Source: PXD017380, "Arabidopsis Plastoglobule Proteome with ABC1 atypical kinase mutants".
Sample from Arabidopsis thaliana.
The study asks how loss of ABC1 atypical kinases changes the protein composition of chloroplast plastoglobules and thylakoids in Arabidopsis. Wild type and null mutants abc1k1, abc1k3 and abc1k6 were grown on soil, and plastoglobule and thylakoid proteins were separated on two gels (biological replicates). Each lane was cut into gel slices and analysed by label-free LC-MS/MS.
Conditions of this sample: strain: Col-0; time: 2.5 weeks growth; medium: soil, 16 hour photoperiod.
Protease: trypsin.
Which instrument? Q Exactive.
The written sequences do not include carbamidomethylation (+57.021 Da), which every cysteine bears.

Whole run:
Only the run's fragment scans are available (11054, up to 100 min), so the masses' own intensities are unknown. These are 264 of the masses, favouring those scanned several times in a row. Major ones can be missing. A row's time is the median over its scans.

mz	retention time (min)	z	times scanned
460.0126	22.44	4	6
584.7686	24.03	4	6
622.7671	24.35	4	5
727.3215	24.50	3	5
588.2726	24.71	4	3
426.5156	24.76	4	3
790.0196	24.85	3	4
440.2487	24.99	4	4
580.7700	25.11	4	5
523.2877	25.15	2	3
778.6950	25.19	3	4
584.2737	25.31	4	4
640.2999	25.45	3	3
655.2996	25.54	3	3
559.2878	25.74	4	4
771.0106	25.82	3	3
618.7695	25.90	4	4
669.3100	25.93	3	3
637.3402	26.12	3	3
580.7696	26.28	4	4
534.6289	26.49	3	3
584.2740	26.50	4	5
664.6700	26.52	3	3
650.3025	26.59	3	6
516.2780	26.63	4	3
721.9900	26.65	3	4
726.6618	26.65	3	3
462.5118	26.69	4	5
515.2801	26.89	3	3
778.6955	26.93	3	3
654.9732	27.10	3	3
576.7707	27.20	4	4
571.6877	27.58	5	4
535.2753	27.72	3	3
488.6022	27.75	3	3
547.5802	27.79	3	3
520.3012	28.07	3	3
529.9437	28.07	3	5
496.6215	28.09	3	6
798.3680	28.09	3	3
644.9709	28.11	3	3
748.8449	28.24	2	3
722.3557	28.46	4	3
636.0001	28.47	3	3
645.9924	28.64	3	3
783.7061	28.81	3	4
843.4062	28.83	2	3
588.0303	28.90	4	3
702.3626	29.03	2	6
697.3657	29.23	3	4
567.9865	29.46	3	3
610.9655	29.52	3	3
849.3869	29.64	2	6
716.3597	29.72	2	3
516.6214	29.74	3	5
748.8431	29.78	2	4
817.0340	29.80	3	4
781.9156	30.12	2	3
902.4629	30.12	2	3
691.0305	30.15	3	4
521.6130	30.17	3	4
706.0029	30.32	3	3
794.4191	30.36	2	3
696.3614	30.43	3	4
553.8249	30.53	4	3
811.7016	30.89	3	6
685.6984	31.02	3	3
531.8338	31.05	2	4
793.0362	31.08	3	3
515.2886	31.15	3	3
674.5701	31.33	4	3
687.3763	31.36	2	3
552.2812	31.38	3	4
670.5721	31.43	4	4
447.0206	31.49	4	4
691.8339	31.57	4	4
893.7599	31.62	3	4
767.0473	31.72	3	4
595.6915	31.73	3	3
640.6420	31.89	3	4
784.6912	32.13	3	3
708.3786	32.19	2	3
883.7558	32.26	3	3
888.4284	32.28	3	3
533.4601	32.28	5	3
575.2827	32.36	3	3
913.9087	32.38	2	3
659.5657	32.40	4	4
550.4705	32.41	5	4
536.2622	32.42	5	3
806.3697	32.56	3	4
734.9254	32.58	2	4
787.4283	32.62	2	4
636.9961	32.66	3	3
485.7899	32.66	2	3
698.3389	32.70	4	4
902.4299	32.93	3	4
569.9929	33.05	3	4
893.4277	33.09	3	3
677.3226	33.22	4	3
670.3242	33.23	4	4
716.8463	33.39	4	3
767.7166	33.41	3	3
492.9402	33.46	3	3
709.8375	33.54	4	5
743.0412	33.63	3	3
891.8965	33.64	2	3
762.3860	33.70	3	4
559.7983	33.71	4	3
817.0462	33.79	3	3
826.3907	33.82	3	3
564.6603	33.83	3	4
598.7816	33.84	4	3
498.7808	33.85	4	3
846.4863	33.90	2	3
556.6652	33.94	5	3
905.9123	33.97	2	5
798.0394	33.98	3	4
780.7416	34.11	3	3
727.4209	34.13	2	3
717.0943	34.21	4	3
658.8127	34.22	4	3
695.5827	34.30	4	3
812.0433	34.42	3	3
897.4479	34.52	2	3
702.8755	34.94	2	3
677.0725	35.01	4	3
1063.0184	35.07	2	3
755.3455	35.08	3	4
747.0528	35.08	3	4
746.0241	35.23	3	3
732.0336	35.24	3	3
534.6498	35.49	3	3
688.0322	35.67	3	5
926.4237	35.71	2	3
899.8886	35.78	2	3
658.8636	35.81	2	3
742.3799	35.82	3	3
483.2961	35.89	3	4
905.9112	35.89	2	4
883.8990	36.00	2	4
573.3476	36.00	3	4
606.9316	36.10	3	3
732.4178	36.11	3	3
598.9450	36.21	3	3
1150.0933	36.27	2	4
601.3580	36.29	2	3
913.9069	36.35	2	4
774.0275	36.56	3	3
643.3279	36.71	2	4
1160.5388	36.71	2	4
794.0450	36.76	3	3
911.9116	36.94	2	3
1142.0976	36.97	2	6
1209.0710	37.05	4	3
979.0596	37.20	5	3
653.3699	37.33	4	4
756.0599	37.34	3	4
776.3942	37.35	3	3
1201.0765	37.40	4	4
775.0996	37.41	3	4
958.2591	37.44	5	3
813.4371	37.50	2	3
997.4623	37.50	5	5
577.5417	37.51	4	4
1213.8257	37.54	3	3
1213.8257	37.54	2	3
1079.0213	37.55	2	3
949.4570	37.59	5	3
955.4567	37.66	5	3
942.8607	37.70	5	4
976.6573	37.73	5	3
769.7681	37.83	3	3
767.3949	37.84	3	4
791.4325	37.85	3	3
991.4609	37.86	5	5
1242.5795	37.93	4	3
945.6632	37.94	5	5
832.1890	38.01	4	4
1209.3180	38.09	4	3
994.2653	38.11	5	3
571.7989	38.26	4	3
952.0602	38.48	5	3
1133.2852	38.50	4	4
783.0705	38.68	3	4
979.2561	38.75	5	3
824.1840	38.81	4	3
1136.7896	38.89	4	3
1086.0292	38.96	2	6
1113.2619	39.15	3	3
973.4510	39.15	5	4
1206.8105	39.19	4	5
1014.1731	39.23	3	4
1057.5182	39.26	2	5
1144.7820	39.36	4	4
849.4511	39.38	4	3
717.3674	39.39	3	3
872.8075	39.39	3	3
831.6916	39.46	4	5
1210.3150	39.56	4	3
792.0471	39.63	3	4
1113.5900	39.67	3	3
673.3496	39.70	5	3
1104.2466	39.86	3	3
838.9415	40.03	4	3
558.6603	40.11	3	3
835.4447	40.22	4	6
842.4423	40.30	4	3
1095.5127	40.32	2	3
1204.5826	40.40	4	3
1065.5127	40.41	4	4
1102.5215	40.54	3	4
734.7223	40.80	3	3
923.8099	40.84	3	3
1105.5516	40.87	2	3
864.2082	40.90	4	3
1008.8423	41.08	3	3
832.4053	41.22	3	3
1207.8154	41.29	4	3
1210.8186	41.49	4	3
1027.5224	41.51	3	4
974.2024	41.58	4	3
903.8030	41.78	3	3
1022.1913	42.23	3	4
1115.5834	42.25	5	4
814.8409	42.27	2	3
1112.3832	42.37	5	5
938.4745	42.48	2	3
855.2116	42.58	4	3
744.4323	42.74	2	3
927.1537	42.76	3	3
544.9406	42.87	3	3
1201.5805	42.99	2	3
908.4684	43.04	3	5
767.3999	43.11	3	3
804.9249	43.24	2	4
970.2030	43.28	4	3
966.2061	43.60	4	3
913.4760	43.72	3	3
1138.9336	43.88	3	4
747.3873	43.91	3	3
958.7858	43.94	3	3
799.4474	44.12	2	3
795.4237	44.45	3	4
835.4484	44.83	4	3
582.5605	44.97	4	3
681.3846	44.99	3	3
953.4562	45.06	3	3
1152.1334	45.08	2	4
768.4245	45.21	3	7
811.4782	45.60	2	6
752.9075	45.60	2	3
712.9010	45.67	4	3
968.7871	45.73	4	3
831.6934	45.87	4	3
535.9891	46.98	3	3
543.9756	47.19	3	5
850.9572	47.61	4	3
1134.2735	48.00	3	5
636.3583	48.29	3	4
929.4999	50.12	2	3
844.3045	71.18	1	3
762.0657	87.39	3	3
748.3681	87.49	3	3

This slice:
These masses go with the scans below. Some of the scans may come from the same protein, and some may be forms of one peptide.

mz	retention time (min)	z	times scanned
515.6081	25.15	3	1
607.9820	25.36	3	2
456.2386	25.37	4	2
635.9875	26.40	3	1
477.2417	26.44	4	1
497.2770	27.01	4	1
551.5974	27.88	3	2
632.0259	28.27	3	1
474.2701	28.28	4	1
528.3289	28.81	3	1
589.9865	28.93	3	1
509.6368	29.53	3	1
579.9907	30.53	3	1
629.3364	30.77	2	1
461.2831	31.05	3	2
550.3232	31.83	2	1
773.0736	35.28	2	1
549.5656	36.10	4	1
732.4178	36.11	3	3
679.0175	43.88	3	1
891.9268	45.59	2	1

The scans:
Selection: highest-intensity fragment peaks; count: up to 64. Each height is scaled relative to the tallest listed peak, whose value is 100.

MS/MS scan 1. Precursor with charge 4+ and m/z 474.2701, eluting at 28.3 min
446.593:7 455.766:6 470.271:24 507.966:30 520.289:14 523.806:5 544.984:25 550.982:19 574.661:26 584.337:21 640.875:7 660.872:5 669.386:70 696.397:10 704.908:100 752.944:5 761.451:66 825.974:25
What each peak is: 446.593 y11³⁺ | 455.766 y7²⁺ | 470.271 y12³⁺ | 507.966 y13³⁺ | 520.289 y8²⁺ | 550.982 y14³⁺ | 574.661 y15³⁺ | 584.337 y9²⁺ | 640.875 y10²⁺ | 660.872 y11-NH3²⁺ | 669.386 y11²⁺ | 696.397 y5 | 704.908 y12²⁺ | 752.944 y13-NH3²⁺ | 761.451 y13²⁺ | 825.974 y14²⁺
Top hit: ATAELAGLKELTVEHRR - almost certain, 99%

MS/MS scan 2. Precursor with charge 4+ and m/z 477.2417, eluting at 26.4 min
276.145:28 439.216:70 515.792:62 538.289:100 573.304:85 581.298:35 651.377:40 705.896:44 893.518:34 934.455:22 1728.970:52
What each peak is: 439.216 y3 | 515.792 y8²⁺ | 538.289 y4 | 573.304 y9²⁺ | 651.377 y5 | 893.518 y7
Top hit: FQEENLDHNKIVYEK - highly likely, 90%

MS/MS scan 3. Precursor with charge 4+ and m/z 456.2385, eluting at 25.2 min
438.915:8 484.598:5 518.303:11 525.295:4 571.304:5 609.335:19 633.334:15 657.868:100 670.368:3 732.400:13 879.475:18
What each peak is: 438.915 y12³⁺ | 484.598 y13³⁺ | 518.303 y4 | 525.295 y9²⁺ | 571.304 int. PHPPAA | 609.335 y11²⁺ | 633.334 y5 | 657.868 y12²⁺ | 732.400 y6 | 879.475 y7
Top hit: ASDPHPPAAVFVDKNTR - almost certain, 99%

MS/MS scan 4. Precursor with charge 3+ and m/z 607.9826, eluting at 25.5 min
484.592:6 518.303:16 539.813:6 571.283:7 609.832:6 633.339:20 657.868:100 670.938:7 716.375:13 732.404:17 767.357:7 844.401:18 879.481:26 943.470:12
The same neutral mass as scan 3, at another charge and at about the same time. Recurring here: scan 3's y4, y5, y6, y7 and y12²⁺.
What each peak is: 518.303 y4 | 633.339 y5 | 657.868 y12²⁺ | 732.404 y6 | 844.401 b9 | 879.481 y7 | 943.470 b10
Top hit: ASDPHPPAAVFVDKNTR - highly likely, 90%

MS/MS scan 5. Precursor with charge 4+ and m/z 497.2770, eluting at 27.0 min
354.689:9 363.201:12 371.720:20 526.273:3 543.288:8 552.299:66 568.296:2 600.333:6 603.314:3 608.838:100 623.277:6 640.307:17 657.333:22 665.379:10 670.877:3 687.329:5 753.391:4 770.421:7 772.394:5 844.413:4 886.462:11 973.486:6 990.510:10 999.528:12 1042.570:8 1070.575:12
What each peak is: 543.288 b5 | 552.299 y9²⁺ | 600.333 y10-NH3²⁺ | 608.838 y10²⁺ | 640.307 b6-NH3 | 657.333 b6 | 665.379 y11²⁺ | 687.329 y6 | 753.391 b7-NH3 | 770.421 b7 | 973.486 y8-NH3 | 990.510 y8
Top hit: KKDGNNILLFRPEENAK - highly likely, 90%

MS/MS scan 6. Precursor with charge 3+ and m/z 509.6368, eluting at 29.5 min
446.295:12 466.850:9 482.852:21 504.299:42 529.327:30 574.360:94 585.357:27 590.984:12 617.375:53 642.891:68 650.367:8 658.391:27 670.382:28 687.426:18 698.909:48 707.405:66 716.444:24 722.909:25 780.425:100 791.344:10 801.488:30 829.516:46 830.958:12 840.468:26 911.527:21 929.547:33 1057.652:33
What each peak is: 446.295 y4 | 529.327 y10²⁺ | 574.360 y6 | 642.891 y12²⁺ | 698.909 y13-NH3²⁺ | 707.405 y13²⁺ | 801.488 y8 | 840.468 b7 | 911.527 y9-H2O | 929.547 y9 | 1057.652 y10
Top hit: IENLKQNIGALSVK - almost certain, 99%

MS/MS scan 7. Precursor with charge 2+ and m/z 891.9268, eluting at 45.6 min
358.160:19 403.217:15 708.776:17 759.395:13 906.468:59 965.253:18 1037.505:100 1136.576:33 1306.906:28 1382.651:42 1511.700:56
What each peak is: 358.160 int. LED | 759.395 y6 | 906.468 y7 | 1037.505 y8 | 1136.576 y9 | 1382.651 y11 | 1511.700 y12
Top hit: SALEDMVMFNLERID - highly likely, 90%

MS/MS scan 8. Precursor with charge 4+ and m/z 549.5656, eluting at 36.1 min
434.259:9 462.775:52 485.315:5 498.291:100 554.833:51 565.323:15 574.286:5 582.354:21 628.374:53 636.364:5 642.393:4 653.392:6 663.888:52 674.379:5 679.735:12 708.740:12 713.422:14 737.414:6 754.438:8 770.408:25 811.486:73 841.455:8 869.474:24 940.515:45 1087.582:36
What each peak is: 434.259 y8²⁺ | 462.775 y9²⁺ | 498.291 y10²⁺ | 554.833 y11²⁺ | 565.323 y5-NH3 | 574.286 b6 | 582.354 y5 | 628.374 y12²⁺ | 636.364 b13²⁺ | 653.392 y6 | 663.888 y13²⁺ | 674.379 b21³⁺ | 679.735 y20³⁺ | 708.740 y21³⁺ | 713.422 y14²⁺ | 737.414 y7-NH3 | 754.438 y7 | 770.408 b8 | 811.486 y16²⁺ | 869.474 b9 | 940.515 b10 | 1087.582 b11
Top hit: ASGTEKPVVAFIAGLTAPPGRR - almost certain, 99%

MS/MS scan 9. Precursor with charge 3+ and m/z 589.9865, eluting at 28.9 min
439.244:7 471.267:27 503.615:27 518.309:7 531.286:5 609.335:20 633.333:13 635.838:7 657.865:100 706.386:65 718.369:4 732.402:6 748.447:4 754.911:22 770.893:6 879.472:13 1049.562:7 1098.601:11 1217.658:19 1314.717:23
What each peak is: 503.615 y14³⁺ | 518.309 y4 | 609.335 y11²⁺ | 633.333 y5 | 657.865 y12²⁺ | 706.386 y13²⁺ | 732.402 y6 | 754.911 y14²⁺ | 879.472 y7 | 1049.562 y9 | 1217.658 y11 | 1314.717 y12
Top hit: GTTPPPPAAVFVDKNTR - almost certain, 99%

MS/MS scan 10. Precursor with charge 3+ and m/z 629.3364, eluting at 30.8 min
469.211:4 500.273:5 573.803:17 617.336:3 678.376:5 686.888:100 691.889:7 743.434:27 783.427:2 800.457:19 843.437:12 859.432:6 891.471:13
What each peak is: 500.273 y8²⁺ | 573.803 y9²⁺ | 617.336 y5 | 678.376 y11-NH3²⁺ | 686.888 y11²⁺ | 743.434 y12²⁺ | 800.457 y13²⁺ | 843.437 y7
Top hit: DGNNILLFRPEENAKR - highly likely, 90%

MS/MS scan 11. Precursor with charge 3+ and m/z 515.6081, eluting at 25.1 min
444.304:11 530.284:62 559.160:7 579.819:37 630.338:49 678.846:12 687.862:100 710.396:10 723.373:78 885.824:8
What each peak is: 444.304 y3 | 530.284 y10²⁺ | 579.819 y11²⁺ | 630.338 y12²⁺ | 678.846 y13-H2O²⁺ | 687.862 y13²⁺ | 710.396 y6-NH3 | 723.373 y14²⁺
Top hit: VADTVSGTSPADRLR - highly likely, 90%

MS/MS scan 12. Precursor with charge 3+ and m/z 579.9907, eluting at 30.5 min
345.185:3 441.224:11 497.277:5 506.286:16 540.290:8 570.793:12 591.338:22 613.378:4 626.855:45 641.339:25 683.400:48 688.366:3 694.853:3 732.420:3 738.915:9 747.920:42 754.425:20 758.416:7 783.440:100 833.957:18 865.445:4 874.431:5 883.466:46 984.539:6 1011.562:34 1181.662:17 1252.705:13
Compared with scan 1, this peptide measures about 156.10 Da lighter. Shifted by that mass, divided by the ion's charge: that scan's y5 to 540.290 (y4 here), y9²⁺ to 506.286 (y8²⁺ here), y11²⁺ to 591.338 (y10²⁺ here), y12²⁺ to 626.855 (y11²⁺ here), y13²⁺ to 683.400 (y12²⁺ here).
What each peak is: 441.224 y3 | 497.277 y8-H2O²⁺ | 506.286 y8²⁺ | 540.290 y4 | 591.338 y10²⁺ | 626.855 y11²⁺ | 641.339 y5 | 683.400 y12²⁺ | 738.915 y13-H2O²⁺ | 747.920 y13²⁺ | 754.425 y6 | 783.440 y14²⁺ | 833.957 y15²⁺ | 883.466 y7 | 984.539 b10 | 1011.562 y8 | 1181.662 y10 | 1252.705 y11
Top hit: ATAELAGLKELTVEHR - almost certain, 99%

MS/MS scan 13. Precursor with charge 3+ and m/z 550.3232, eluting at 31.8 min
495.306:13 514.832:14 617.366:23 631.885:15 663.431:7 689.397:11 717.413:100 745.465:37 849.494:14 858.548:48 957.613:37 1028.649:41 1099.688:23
What each peak is: 514.832 y10²⁺ | 617.366 y6 | 631.885 y12²⁺ | 717.413 y14²⁺ | 745.465 y7 | 858.548 y8 | 957.613 y9 | 1028.649 y10 | 1099.688 y11
Top hit: TIGNYAAVLKAQSIAK picked at isotope +1 - almost certain, 99%

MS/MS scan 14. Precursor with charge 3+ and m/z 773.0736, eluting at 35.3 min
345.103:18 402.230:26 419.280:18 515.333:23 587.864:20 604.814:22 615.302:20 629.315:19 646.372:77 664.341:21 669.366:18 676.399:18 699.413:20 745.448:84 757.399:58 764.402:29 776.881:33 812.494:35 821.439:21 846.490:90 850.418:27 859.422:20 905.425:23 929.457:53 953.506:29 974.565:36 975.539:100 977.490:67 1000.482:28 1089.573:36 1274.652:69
What each peak is: 515.333 y4 | 629.315 y11-NH3²⁺ | 646.372 y5 | 745.448 y6 | 846.490 y7 | 929.457 b9 | 1089.573 y9 | 1274.652 y11
Top hit: SKENSLVNGIGQDQTVMLNLR picked at isotope +1 - highly likely, 85%

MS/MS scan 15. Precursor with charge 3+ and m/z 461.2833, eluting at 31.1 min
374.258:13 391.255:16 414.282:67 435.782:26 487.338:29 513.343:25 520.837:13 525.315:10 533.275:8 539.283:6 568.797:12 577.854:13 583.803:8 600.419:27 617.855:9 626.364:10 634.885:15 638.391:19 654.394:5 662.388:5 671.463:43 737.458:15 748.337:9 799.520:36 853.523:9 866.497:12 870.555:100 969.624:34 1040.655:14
What each peak is: 374.258 y3 | 435.782 y8²⁺ | 487.338 y4 | 520.837 y10²⁺ | 577.854 y11²⁺ | 600.419 y5 | 626.364 y12-NH3²⁺ | 634.885 y12²⁺ | 671.463 y6 | 799.520 y7 | 853.523 y8-NH3 | 870.555 y8 | 969.624 y9 | 1040.655 y10
Top hit: INNAVAQALLAKR - almost certain, 99%

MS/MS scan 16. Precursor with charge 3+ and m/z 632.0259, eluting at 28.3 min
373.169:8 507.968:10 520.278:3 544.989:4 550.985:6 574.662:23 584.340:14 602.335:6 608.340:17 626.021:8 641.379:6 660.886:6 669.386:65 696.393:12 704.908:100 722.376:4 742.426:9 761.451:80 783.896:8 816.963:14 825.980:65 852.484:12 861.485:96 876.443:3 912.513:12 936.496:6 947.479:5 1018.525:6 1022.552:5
Same neutral mass as scan 1, in a different charge state and at about the same time. The peaks in common include scan 1's y8²⁺, y9²⁺, y11²⁺, y12²⁺, y13²⁺, y14²⁺, y14³⁺ and y15³⁺.
What each peak is: 373.169 b4 | 520.278 y8²⁺ | 550.985 y14³⁺ | 574.662 y15³⁺ | 584.340 y9²⁺ | 626.021 precursor-H2O³⁺ | 669.386 y11²⁺ | 696.393 y5 | 704.908 y12²⁺ | 761.451 y13²⁺ | 816.963 y14-H2O²⁺ | 825.980 y14²⁺ | 852.484 y15-H2O²⁺ | 861.485 y15²⁺ | 1022.552 y8-NH3
Top hit: ATAELAGLKELTVEHRR - almost certain, 99%

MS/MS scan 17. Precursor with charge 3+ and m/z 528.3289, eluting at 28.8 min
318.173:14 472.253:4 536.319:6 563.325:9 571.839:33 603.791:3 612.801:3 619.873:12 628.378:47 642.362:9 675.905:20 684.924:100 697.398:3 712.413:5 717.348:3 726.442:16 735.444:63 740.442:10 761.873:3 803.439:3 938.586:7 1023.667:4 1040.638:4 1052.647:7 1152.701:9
What each peak is: 318.173 y3 | 536.319 y9²⁺ | 563.325 y10-NH3²⁺ | 571.839 y10²⁺ | 619.873 y11-NH3²⁺ | 628.378 y11²⁺ | 675.905 y12-H2O²⁺ | 684.924 y12²⁺ | 726.442 y13-H2O²⁺ | 735.444 y13²⁺ | 1152.701 b10
Top hit: LTLIALRNEKINGK - almost certain, 99%

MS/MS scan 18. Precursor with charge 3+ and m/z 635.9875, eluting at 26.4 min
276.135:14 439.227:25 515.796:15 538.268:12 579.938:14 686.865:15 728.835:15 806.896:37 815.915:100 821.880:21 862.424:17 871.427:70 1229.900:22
What each peak is: 276.135 b2 | 439.227 y3 | 515.796 y8²⁺ | 686.865 y11²⁺ | 806.896 b13-H2O²⁺ | 815.915 y13²⁺ | 871.427 b14-H2O²⁺
Top hit: FQEENLDHNKIVYEK - highly likely, 90%

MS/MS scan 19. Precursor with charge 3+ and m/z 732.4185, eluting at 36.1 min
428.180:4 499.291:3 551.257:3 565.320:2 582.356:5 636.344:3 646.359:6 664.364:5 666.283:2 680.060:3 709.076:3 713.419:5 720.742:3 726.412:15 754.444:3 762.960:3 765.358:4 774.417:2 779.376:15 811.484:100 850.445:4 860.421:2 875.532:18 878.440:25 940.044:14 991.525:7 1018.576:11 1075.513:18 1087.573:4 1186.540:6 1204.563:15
Same neutral mass as scan 8, in a different charge state and at about the same time. Shared peaks include scan 8's b11, y5, y7, y14²⁺ and y16²⁺.
What each peak is: 428.180 b5-H2O | 565.320 y5-NH3 | 582.356 y5 | 636.344 b13²⁺ | 713.419 y14²⁺ | 726.412 precursor-H2O³⁺ | 754.444 y7 | 762.960 y15²⁺ | 811.484 y16²⁺ | 875.532 y17²⁺ | 940.044 y18²⁺ | 1087.573 b11
Top hit: ASGTEKPVVAFIAGLTAPPGRR - highly likely, 90%

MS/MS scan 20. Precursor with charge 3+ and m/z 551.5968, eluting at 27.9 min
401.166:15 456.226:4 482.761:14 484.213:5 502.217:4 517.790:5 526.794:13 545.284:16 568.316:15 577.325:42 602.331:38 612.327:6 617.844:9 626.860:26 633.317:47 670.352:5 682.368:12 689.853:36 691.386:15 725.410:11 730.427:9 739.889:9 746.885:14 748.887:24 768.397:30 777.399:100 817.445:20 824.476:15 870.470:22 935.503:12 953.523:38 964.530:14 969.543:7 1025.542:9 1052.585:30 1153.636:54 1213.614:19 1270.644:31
What each peak is: 482.761 y8²⁺ | 602.331 y5 | 633.317 y11²⁺ | 689.853 y12²⁺ | 730.427 y6 | 746.885 y13²⁺ | 817.445 y7 | 964.530 y8
Top hit: CNIDGEFSKGELQR - almost certain, 99%

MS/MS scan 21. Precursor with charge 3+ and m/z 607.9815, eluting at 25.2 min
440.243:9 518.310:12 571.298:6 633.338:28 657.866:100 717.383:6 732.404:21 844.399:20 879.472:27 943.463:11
The same neutral mass as scan 3, at another charge and at about the same time. Shared peaks include that scan's y4, y5, y6, y7 and y12²⁺.
What each peak is: 440.243 y7²⁺ | 518.310 y4 | 571.298 int. PHPPAA | 633.338 y5 | 657.866 y12²⁺ | 717.383 y13-H2O²⁺ | 732.404 y6 | 844.399 b9 | 879.472 y7 | 943.463 b10
Top hit: ASDPHPPAAVFVDKNTR - highly likely, 90%

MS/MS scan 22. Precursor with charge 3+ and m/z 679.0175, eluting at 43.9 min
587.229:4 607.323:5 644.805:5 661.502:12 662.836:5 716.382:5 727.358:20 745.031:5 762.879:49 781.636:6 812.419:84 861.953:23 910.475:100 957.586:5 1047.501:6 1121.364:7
What each peak is: 607.323 y16³⁺ | 662.836 y11²⁺ | 727.358 y12²⁺ | 762.879 y13²⁺ | 812.419 y14²⁺ | 861.953 y15²⁺ | 910.475 y16²⁺ | 1047.501 y9-NH3
Top hit: TNPVVAEIFSLMSRDEAR - highly likely, 90%

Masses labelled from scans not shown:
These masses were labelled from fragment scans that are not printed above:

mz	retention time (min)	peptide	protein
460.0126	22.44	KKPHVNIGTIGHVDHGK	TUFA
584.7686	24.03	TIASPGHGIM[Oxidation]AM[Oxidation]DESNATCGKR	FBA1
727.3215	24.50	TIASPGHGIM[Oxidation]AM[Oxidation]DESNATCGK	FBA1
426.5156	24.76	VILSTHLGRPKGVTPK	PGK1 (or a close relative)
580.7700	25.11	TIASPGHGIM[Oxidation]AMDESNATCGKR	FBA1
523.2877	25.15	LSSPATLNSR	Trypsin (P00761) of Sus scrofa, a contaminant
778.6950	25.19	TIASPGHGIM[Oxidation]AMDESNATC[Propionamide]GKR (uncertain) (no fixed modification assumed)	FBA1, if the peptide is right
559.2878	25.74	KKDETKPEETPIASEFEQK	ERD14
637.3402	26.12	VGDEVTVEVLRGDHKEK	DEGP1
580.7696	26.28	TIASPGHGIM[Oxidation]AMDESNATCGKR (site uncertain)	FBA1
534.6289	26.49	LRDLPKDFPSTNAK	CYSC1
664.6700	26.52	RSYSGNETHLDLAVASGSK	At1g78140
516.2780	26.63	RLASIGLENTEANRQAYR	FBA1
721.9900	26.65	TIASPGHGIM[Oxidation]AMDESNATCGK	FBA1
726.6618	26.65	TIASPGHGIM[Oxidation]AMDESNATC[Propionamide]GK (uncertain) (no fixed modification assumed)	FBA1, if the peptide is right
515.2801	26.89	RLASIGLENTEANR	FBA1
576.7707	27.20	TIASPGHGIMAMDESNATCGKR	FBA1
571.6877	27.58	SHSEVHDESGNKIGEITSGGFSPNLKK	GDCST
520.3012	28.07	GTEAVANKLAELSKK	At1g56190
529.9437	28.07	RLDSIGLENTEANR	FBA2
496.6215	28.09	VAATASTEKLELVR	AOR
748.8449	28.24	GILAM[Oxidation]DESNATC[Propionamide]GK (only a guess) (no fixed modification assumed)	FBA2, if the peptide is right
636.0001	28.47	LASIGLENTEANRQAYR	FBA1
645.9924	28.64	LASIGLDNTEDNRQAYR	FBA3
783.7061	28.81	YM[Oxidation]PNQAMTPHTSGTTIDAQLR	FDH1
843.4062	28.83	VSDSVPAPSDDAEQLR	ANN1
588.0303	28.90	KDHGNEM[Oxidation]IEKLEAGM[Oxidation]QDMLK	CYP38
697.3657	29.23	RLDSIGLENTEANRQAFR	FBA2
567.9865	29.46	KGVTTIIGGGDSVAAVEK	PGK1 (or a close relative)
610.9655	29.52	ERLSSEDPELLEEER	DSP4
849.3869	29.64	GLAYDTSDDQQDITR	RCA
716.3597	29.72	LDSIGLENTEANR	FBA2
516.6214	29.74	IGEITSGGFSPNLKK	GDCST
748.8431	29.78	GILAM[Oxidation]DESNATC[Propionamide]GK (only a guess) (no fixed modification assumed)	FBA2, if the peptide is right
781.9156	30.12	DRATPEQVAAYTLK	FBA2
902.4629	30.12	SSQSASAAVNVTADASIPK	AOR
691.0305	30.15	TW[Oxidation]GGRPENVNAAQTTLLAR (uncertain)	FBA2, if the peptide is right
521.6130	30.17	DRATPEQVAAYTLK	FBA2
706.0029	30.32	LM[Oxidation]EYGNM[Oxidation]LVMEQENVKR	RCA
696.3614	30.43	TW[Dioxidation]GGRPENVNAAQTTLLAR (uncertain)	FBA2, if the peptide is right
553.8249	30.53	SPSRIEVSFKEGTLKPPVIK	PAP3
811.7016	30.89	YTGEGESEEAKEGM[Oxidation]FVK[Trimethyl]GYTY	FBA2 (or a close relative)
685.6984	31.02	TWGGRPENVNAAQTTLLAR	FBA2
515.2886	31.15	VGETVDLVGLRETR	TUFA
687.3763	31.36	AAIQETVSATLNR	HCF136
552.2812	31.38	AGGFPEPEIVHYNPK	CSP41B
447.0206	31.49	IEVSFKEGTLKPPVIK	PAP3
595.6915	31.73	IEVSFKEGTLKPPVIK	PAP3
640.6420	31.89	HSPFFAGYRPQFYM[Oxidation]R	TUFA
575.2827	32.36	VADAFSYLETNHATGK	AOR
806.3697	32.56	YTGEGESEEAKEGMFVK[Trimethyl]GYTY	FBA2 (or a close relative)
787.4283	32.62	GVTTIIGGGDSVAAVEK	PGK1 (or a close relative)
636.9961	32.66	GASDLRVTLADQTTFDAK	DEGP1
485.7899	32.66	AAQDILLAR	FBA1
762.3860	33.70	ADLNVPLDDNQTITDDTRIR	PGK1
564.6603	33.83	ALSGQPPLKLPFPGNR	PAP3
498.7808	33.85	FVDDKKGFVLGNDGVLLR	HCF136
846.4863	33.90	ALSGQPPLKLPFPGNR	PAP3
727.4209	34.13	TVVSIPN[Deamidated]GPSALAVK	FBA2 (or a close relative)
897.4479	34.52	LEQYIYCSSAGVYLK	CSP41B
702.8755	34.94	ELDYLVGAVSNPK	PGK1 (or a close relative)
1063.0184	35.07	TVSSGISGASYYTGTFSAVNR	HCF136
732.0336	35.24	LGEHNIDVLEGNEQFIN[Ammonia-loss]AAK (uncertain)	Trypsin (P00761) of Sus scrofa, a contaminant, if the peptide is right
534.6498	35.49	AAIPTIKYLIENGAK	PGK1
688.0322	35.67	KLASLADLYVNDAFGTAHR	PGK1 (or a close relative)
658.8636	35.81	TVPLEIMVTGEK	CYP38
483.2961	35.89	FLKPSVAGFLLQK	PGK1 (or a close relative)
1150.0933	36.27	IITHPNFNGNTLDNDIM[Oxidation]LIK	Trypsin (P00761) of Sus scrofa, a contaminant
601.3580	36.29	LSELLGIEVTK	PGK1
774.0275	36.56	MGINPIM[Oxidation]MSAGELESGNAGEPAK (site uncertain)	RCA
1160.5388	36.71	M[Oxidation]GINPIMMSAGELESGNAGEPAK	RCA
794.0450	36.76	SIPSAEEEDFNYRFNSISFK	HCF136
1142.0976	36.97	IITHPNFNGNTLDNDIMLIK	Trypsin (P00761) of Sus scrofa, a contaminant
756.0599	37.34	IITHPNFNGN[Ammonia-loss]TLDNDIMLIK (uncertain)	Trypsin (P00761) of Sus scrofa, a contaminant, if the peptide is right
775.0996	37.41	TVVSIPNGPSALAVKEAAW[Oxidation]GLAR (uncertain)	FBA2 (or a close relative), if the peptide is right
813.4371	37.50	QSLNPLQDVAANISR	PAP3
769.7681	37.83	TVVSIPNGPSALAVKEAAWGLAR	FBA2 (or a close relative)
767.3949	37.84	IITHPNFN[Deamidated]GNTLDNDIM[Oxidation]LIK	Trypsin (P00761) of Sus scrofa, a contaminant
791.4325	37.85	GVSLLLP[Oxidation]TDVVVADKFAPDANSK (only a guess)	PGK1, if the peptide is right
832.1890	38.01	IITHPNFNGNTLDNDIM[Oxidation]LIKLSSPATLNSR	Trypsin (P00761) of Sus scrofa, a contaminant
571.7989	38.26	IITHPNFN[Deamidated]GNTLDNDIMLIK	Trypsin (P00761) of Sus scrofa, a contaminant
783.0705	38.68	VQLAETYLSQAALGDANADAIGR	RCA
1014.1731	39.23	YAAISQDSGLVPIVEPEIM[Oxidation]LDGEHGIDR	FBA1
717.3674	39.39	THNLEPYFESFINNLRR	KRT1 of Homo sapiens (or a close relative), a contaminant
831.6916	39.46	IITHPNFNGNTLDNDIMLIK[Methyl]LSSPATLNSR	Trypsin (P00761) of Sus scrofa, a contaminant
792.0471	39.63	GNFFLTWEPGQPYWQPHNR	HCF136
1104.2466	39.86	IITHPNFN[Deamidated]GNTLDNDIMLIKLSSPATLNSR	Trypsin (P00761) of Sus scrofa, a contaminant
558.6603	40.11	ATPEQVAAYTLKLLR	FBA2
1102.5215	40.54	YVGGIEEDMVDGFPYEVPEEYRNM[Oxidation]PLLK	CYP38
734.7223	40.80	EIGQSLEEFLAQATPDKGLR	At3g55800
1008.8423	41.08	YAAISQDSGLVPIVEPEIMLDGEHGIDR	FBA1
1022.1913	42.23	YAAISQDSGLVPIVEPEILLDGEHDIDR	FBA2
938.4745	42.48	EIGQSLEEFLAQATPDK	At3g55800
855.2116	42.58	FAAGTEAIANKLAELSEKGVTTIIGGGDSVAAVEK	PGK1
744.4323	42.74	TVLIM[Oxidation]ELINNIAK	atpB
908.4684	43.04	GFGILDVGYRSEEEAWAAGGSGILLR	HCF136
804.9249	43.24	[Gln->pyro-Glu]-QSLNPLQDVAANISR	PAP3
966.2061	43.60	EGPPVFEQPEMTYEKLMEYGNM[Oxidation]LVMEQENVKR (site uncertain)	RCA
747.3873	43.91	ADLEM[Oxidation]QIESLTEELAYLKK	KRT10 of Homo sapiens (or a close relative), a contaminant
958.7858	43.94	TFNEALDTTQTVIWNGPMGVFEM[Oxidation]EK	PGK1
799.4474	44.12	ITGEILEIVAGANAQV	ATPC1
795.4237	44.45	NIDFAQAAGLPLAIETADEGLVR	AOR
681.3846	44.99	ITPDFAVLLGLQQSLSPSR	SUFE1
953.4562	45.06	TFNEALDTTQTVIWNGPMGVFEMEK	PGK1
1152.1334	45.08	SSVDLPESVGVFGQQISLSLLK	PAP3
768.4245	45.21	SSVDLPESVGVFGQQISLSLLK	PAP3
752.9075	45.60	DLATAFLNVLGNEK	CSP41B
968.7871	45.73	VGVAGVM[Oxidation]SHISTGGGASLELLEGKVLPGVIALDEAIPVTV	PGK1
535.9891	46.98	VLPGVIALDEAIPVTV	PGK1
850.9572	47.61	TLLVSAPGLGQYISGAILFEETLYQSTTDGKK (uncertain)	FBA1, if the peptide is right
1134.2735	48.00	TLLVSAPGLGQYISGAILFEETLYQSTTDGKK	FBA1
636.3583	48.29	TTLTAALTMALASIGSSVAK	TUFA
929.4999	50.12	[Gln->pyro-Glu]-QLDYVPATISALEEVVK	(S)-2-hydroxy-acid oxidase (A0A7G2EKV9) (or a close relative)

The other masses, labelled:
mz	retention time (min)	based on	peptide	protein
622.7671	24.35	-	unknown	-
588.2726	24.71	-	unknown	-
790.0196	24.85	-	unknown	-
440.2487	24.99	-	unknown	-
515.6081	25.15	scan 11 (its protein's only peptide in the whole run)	VADTVSGTSPADRLR	FATA2 (rests on one peptide)
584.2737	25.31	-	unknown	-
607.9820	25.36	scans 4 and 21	ASDPHPPAAVFVDKNTR	At5g08300
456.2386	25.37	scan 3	ASDPHPPAAVFVDKNTR	At5g08300
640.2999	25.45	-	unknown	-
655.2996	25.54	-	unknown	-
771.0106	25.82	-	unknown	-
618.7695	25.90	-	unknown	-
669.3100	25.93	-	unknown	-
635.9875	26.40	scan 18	FQEENLDHNKIVYEK	At1g60710
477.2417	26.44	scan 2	FQEENLDHNKIVYEK	At1g60710
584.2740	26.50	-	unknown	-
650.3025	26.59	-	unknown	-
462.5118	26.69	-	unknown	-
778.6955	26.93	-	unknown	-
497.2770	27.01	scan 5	KKDGNNILLFRPEENAK	BCAT3
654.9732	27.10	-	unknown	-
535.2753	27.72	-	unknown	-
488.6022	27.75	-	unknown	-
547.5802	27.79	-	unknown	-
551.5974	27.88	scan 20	CNIDGEFSKGELQR	BCAT3
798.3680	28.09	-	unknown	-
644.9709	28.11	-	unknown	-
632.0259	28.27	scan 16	ATAELAGLKELTVEHRR	SPS2
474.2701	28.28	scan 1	ATAELAGLKELTVEHRR	SPS2
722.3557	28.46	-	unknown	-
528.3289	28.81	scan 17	LTLIALRNEKINGK	hypothetical protein (A0A7G2F3G0)
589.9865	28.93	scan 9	GTTPPPPAAVFVDKNTR	At5g23250
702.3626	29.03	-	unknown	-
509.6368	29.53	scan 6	IENLKQNIGALSVK	At1g60710
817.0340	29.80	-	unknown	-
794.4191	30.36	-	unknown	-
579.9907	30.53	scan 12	ATAELAGLKELTVEHR	SPS2
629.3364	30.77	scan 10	DGNNILLFRPEENAKR	BCAT3
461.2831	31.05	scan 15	INNAVAQALLAKR	TSB1 (or a close relative)
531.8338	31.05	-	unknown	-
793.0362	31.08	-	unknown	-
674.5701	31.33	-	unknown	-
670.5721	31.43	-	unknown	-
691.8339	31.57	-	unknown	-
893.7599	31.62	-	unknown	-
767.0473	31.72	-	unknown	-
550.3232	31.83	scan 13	TIGNYAAVLKAQSIAK picked at isotope +1	BCAT3 (or a close relative)
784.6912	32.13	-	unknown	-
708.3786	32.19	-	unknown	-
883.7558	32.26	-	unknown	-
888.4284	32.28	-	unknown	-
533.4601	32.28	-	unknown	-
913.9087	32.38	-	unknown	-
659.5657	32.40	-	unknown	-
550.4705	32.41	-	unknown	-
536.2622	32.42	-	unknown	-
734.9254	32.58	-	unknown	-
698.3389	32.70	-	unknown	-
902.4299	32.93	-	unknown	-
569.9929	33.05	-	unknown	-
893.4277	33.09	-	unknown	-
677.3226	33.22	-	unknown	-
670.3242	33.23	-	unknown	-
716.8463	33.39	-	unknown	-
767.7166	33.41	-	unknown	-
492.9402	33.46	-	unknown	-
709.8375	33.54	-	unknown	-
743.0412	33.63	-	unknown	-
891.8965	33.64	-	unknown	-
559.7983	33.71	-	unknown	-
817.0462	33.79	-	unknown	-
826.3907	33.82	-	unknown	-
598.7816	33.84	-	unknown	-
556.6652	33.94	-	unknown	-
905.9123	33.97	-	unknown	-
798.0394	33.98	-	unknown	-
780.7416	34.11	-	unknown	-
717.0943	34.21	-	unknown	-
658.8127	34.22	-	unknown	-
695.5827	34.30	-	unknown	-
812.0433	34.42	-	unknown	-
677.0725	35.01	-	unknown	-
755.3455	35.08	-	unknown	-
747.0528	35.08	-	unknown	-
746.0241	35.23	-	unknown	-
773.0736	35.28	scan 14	SKENSLVNGIGQDQTVMLNLR picked at isotope +1	SPS2
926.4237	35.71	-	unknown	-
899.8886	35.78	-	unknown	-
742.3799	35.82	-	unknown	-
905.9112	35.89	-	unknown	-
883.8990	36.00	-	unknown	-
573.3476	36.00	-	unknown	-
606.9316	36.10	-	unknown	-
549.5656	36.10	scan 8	ASGTEKPVVAFIAGLTAPPGRR	At5g08300
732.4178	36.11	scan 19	ASGTEKPVVAFIAGLTAPPGRR	At5g08300
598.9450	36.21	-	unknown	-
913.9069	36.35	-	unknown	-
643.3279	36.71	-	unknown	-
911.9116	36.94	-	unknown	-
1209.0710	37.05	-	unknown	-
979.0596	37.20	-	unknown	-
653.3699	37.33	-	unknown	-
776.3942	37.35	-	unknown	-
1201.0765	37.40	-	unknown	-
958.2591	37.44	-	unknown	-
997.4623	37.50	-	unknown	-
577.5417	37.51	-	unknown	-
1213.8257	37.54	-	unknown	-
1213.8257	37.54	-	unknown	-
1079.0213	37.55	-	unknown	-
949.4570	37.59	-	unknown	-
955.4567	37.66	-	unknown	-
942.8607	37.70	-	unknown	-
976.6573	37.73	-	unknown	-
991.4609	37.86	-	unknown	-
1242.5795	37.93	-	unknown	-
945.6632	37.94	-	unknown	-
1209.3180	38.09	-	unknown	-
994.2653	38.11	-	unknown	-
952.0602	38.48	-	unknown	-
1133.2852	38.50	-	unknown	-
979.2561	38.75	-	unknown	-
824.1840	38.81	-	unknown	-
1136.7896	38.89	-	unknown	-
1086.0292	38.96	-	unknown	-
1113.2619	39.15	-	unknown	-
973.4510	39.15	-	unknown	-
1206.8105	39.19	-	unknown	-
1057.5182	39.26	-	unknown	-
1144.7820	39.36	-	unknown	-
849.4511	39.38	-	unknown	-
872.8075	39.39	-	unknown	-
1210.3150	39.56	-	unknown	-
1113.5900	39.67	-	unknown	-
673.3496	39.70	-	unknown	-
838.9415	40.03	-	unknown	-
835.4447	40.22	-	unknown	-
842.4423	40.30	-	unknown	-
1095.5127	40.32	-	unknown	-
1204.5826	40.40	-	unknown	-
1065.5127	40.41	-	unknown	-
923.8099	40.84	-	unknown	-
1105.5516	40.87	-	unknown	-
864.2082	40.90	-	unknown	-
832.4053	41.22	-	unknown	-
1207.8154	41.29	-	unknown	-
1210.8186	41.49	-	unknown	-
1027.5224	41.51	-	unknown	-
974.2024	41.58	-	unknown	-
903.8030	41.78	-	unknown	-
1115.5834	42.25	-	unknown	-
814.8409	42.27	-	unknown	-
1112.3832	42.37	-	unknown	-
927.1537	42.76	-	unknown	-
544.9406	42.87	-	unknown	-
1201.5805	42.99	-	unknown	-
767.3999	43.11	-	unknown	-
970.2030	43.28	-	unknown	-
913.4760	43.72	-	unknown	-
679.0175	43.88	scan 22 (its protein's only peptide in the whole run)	TNPVVAEIFSLMSRDEAR	CRD1 (rests on one peptide)
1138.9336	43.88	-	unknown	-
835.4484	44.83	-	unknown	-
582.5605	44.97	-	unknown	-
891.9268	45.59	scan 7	SALEDMVMFNLERID	SPS2
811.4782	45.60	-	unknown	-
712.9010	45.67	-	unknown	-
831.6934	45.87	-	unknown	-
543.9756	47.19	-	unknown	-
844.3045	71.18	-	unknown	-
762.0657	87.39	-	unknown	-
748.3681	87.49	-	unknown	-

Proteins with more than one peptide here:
- Scans 1, 7, 12, 14 and 16: 4 peptides of Solanesyl diphosphate synthase 2, chloroplastic (SPS2, Q76FS5). These scans cover residues 66-86, 150-166 and 403-417 of its 417 residues.
- Scans 2, 6 and 18: 2 peptides of Probable aldo-keto reductase 4 (At1g60710, Q93ZN2). These scans cover residues 238-252 and 288-301 of its 345 residues.
- Scans 3, 4, 8, 19 and 21: 2 peptides of Succinate--CoA ligase [ADP-forming] subunit alpha-1, mitochondrial (At5g08300, P68209). These scans cover residues 43-59 and 274-295 of its 347 residues.
- Scans 5, 10, 13 and 20: 4 peptides of Branched-chain-amino-acid aminotransferase 3, chloroplastic (BCAT3, Q9M401). These scans cover residues 99-112, 140-157 and 260-275 of its 413 residues. 1 of the peptides could also come from a close relative.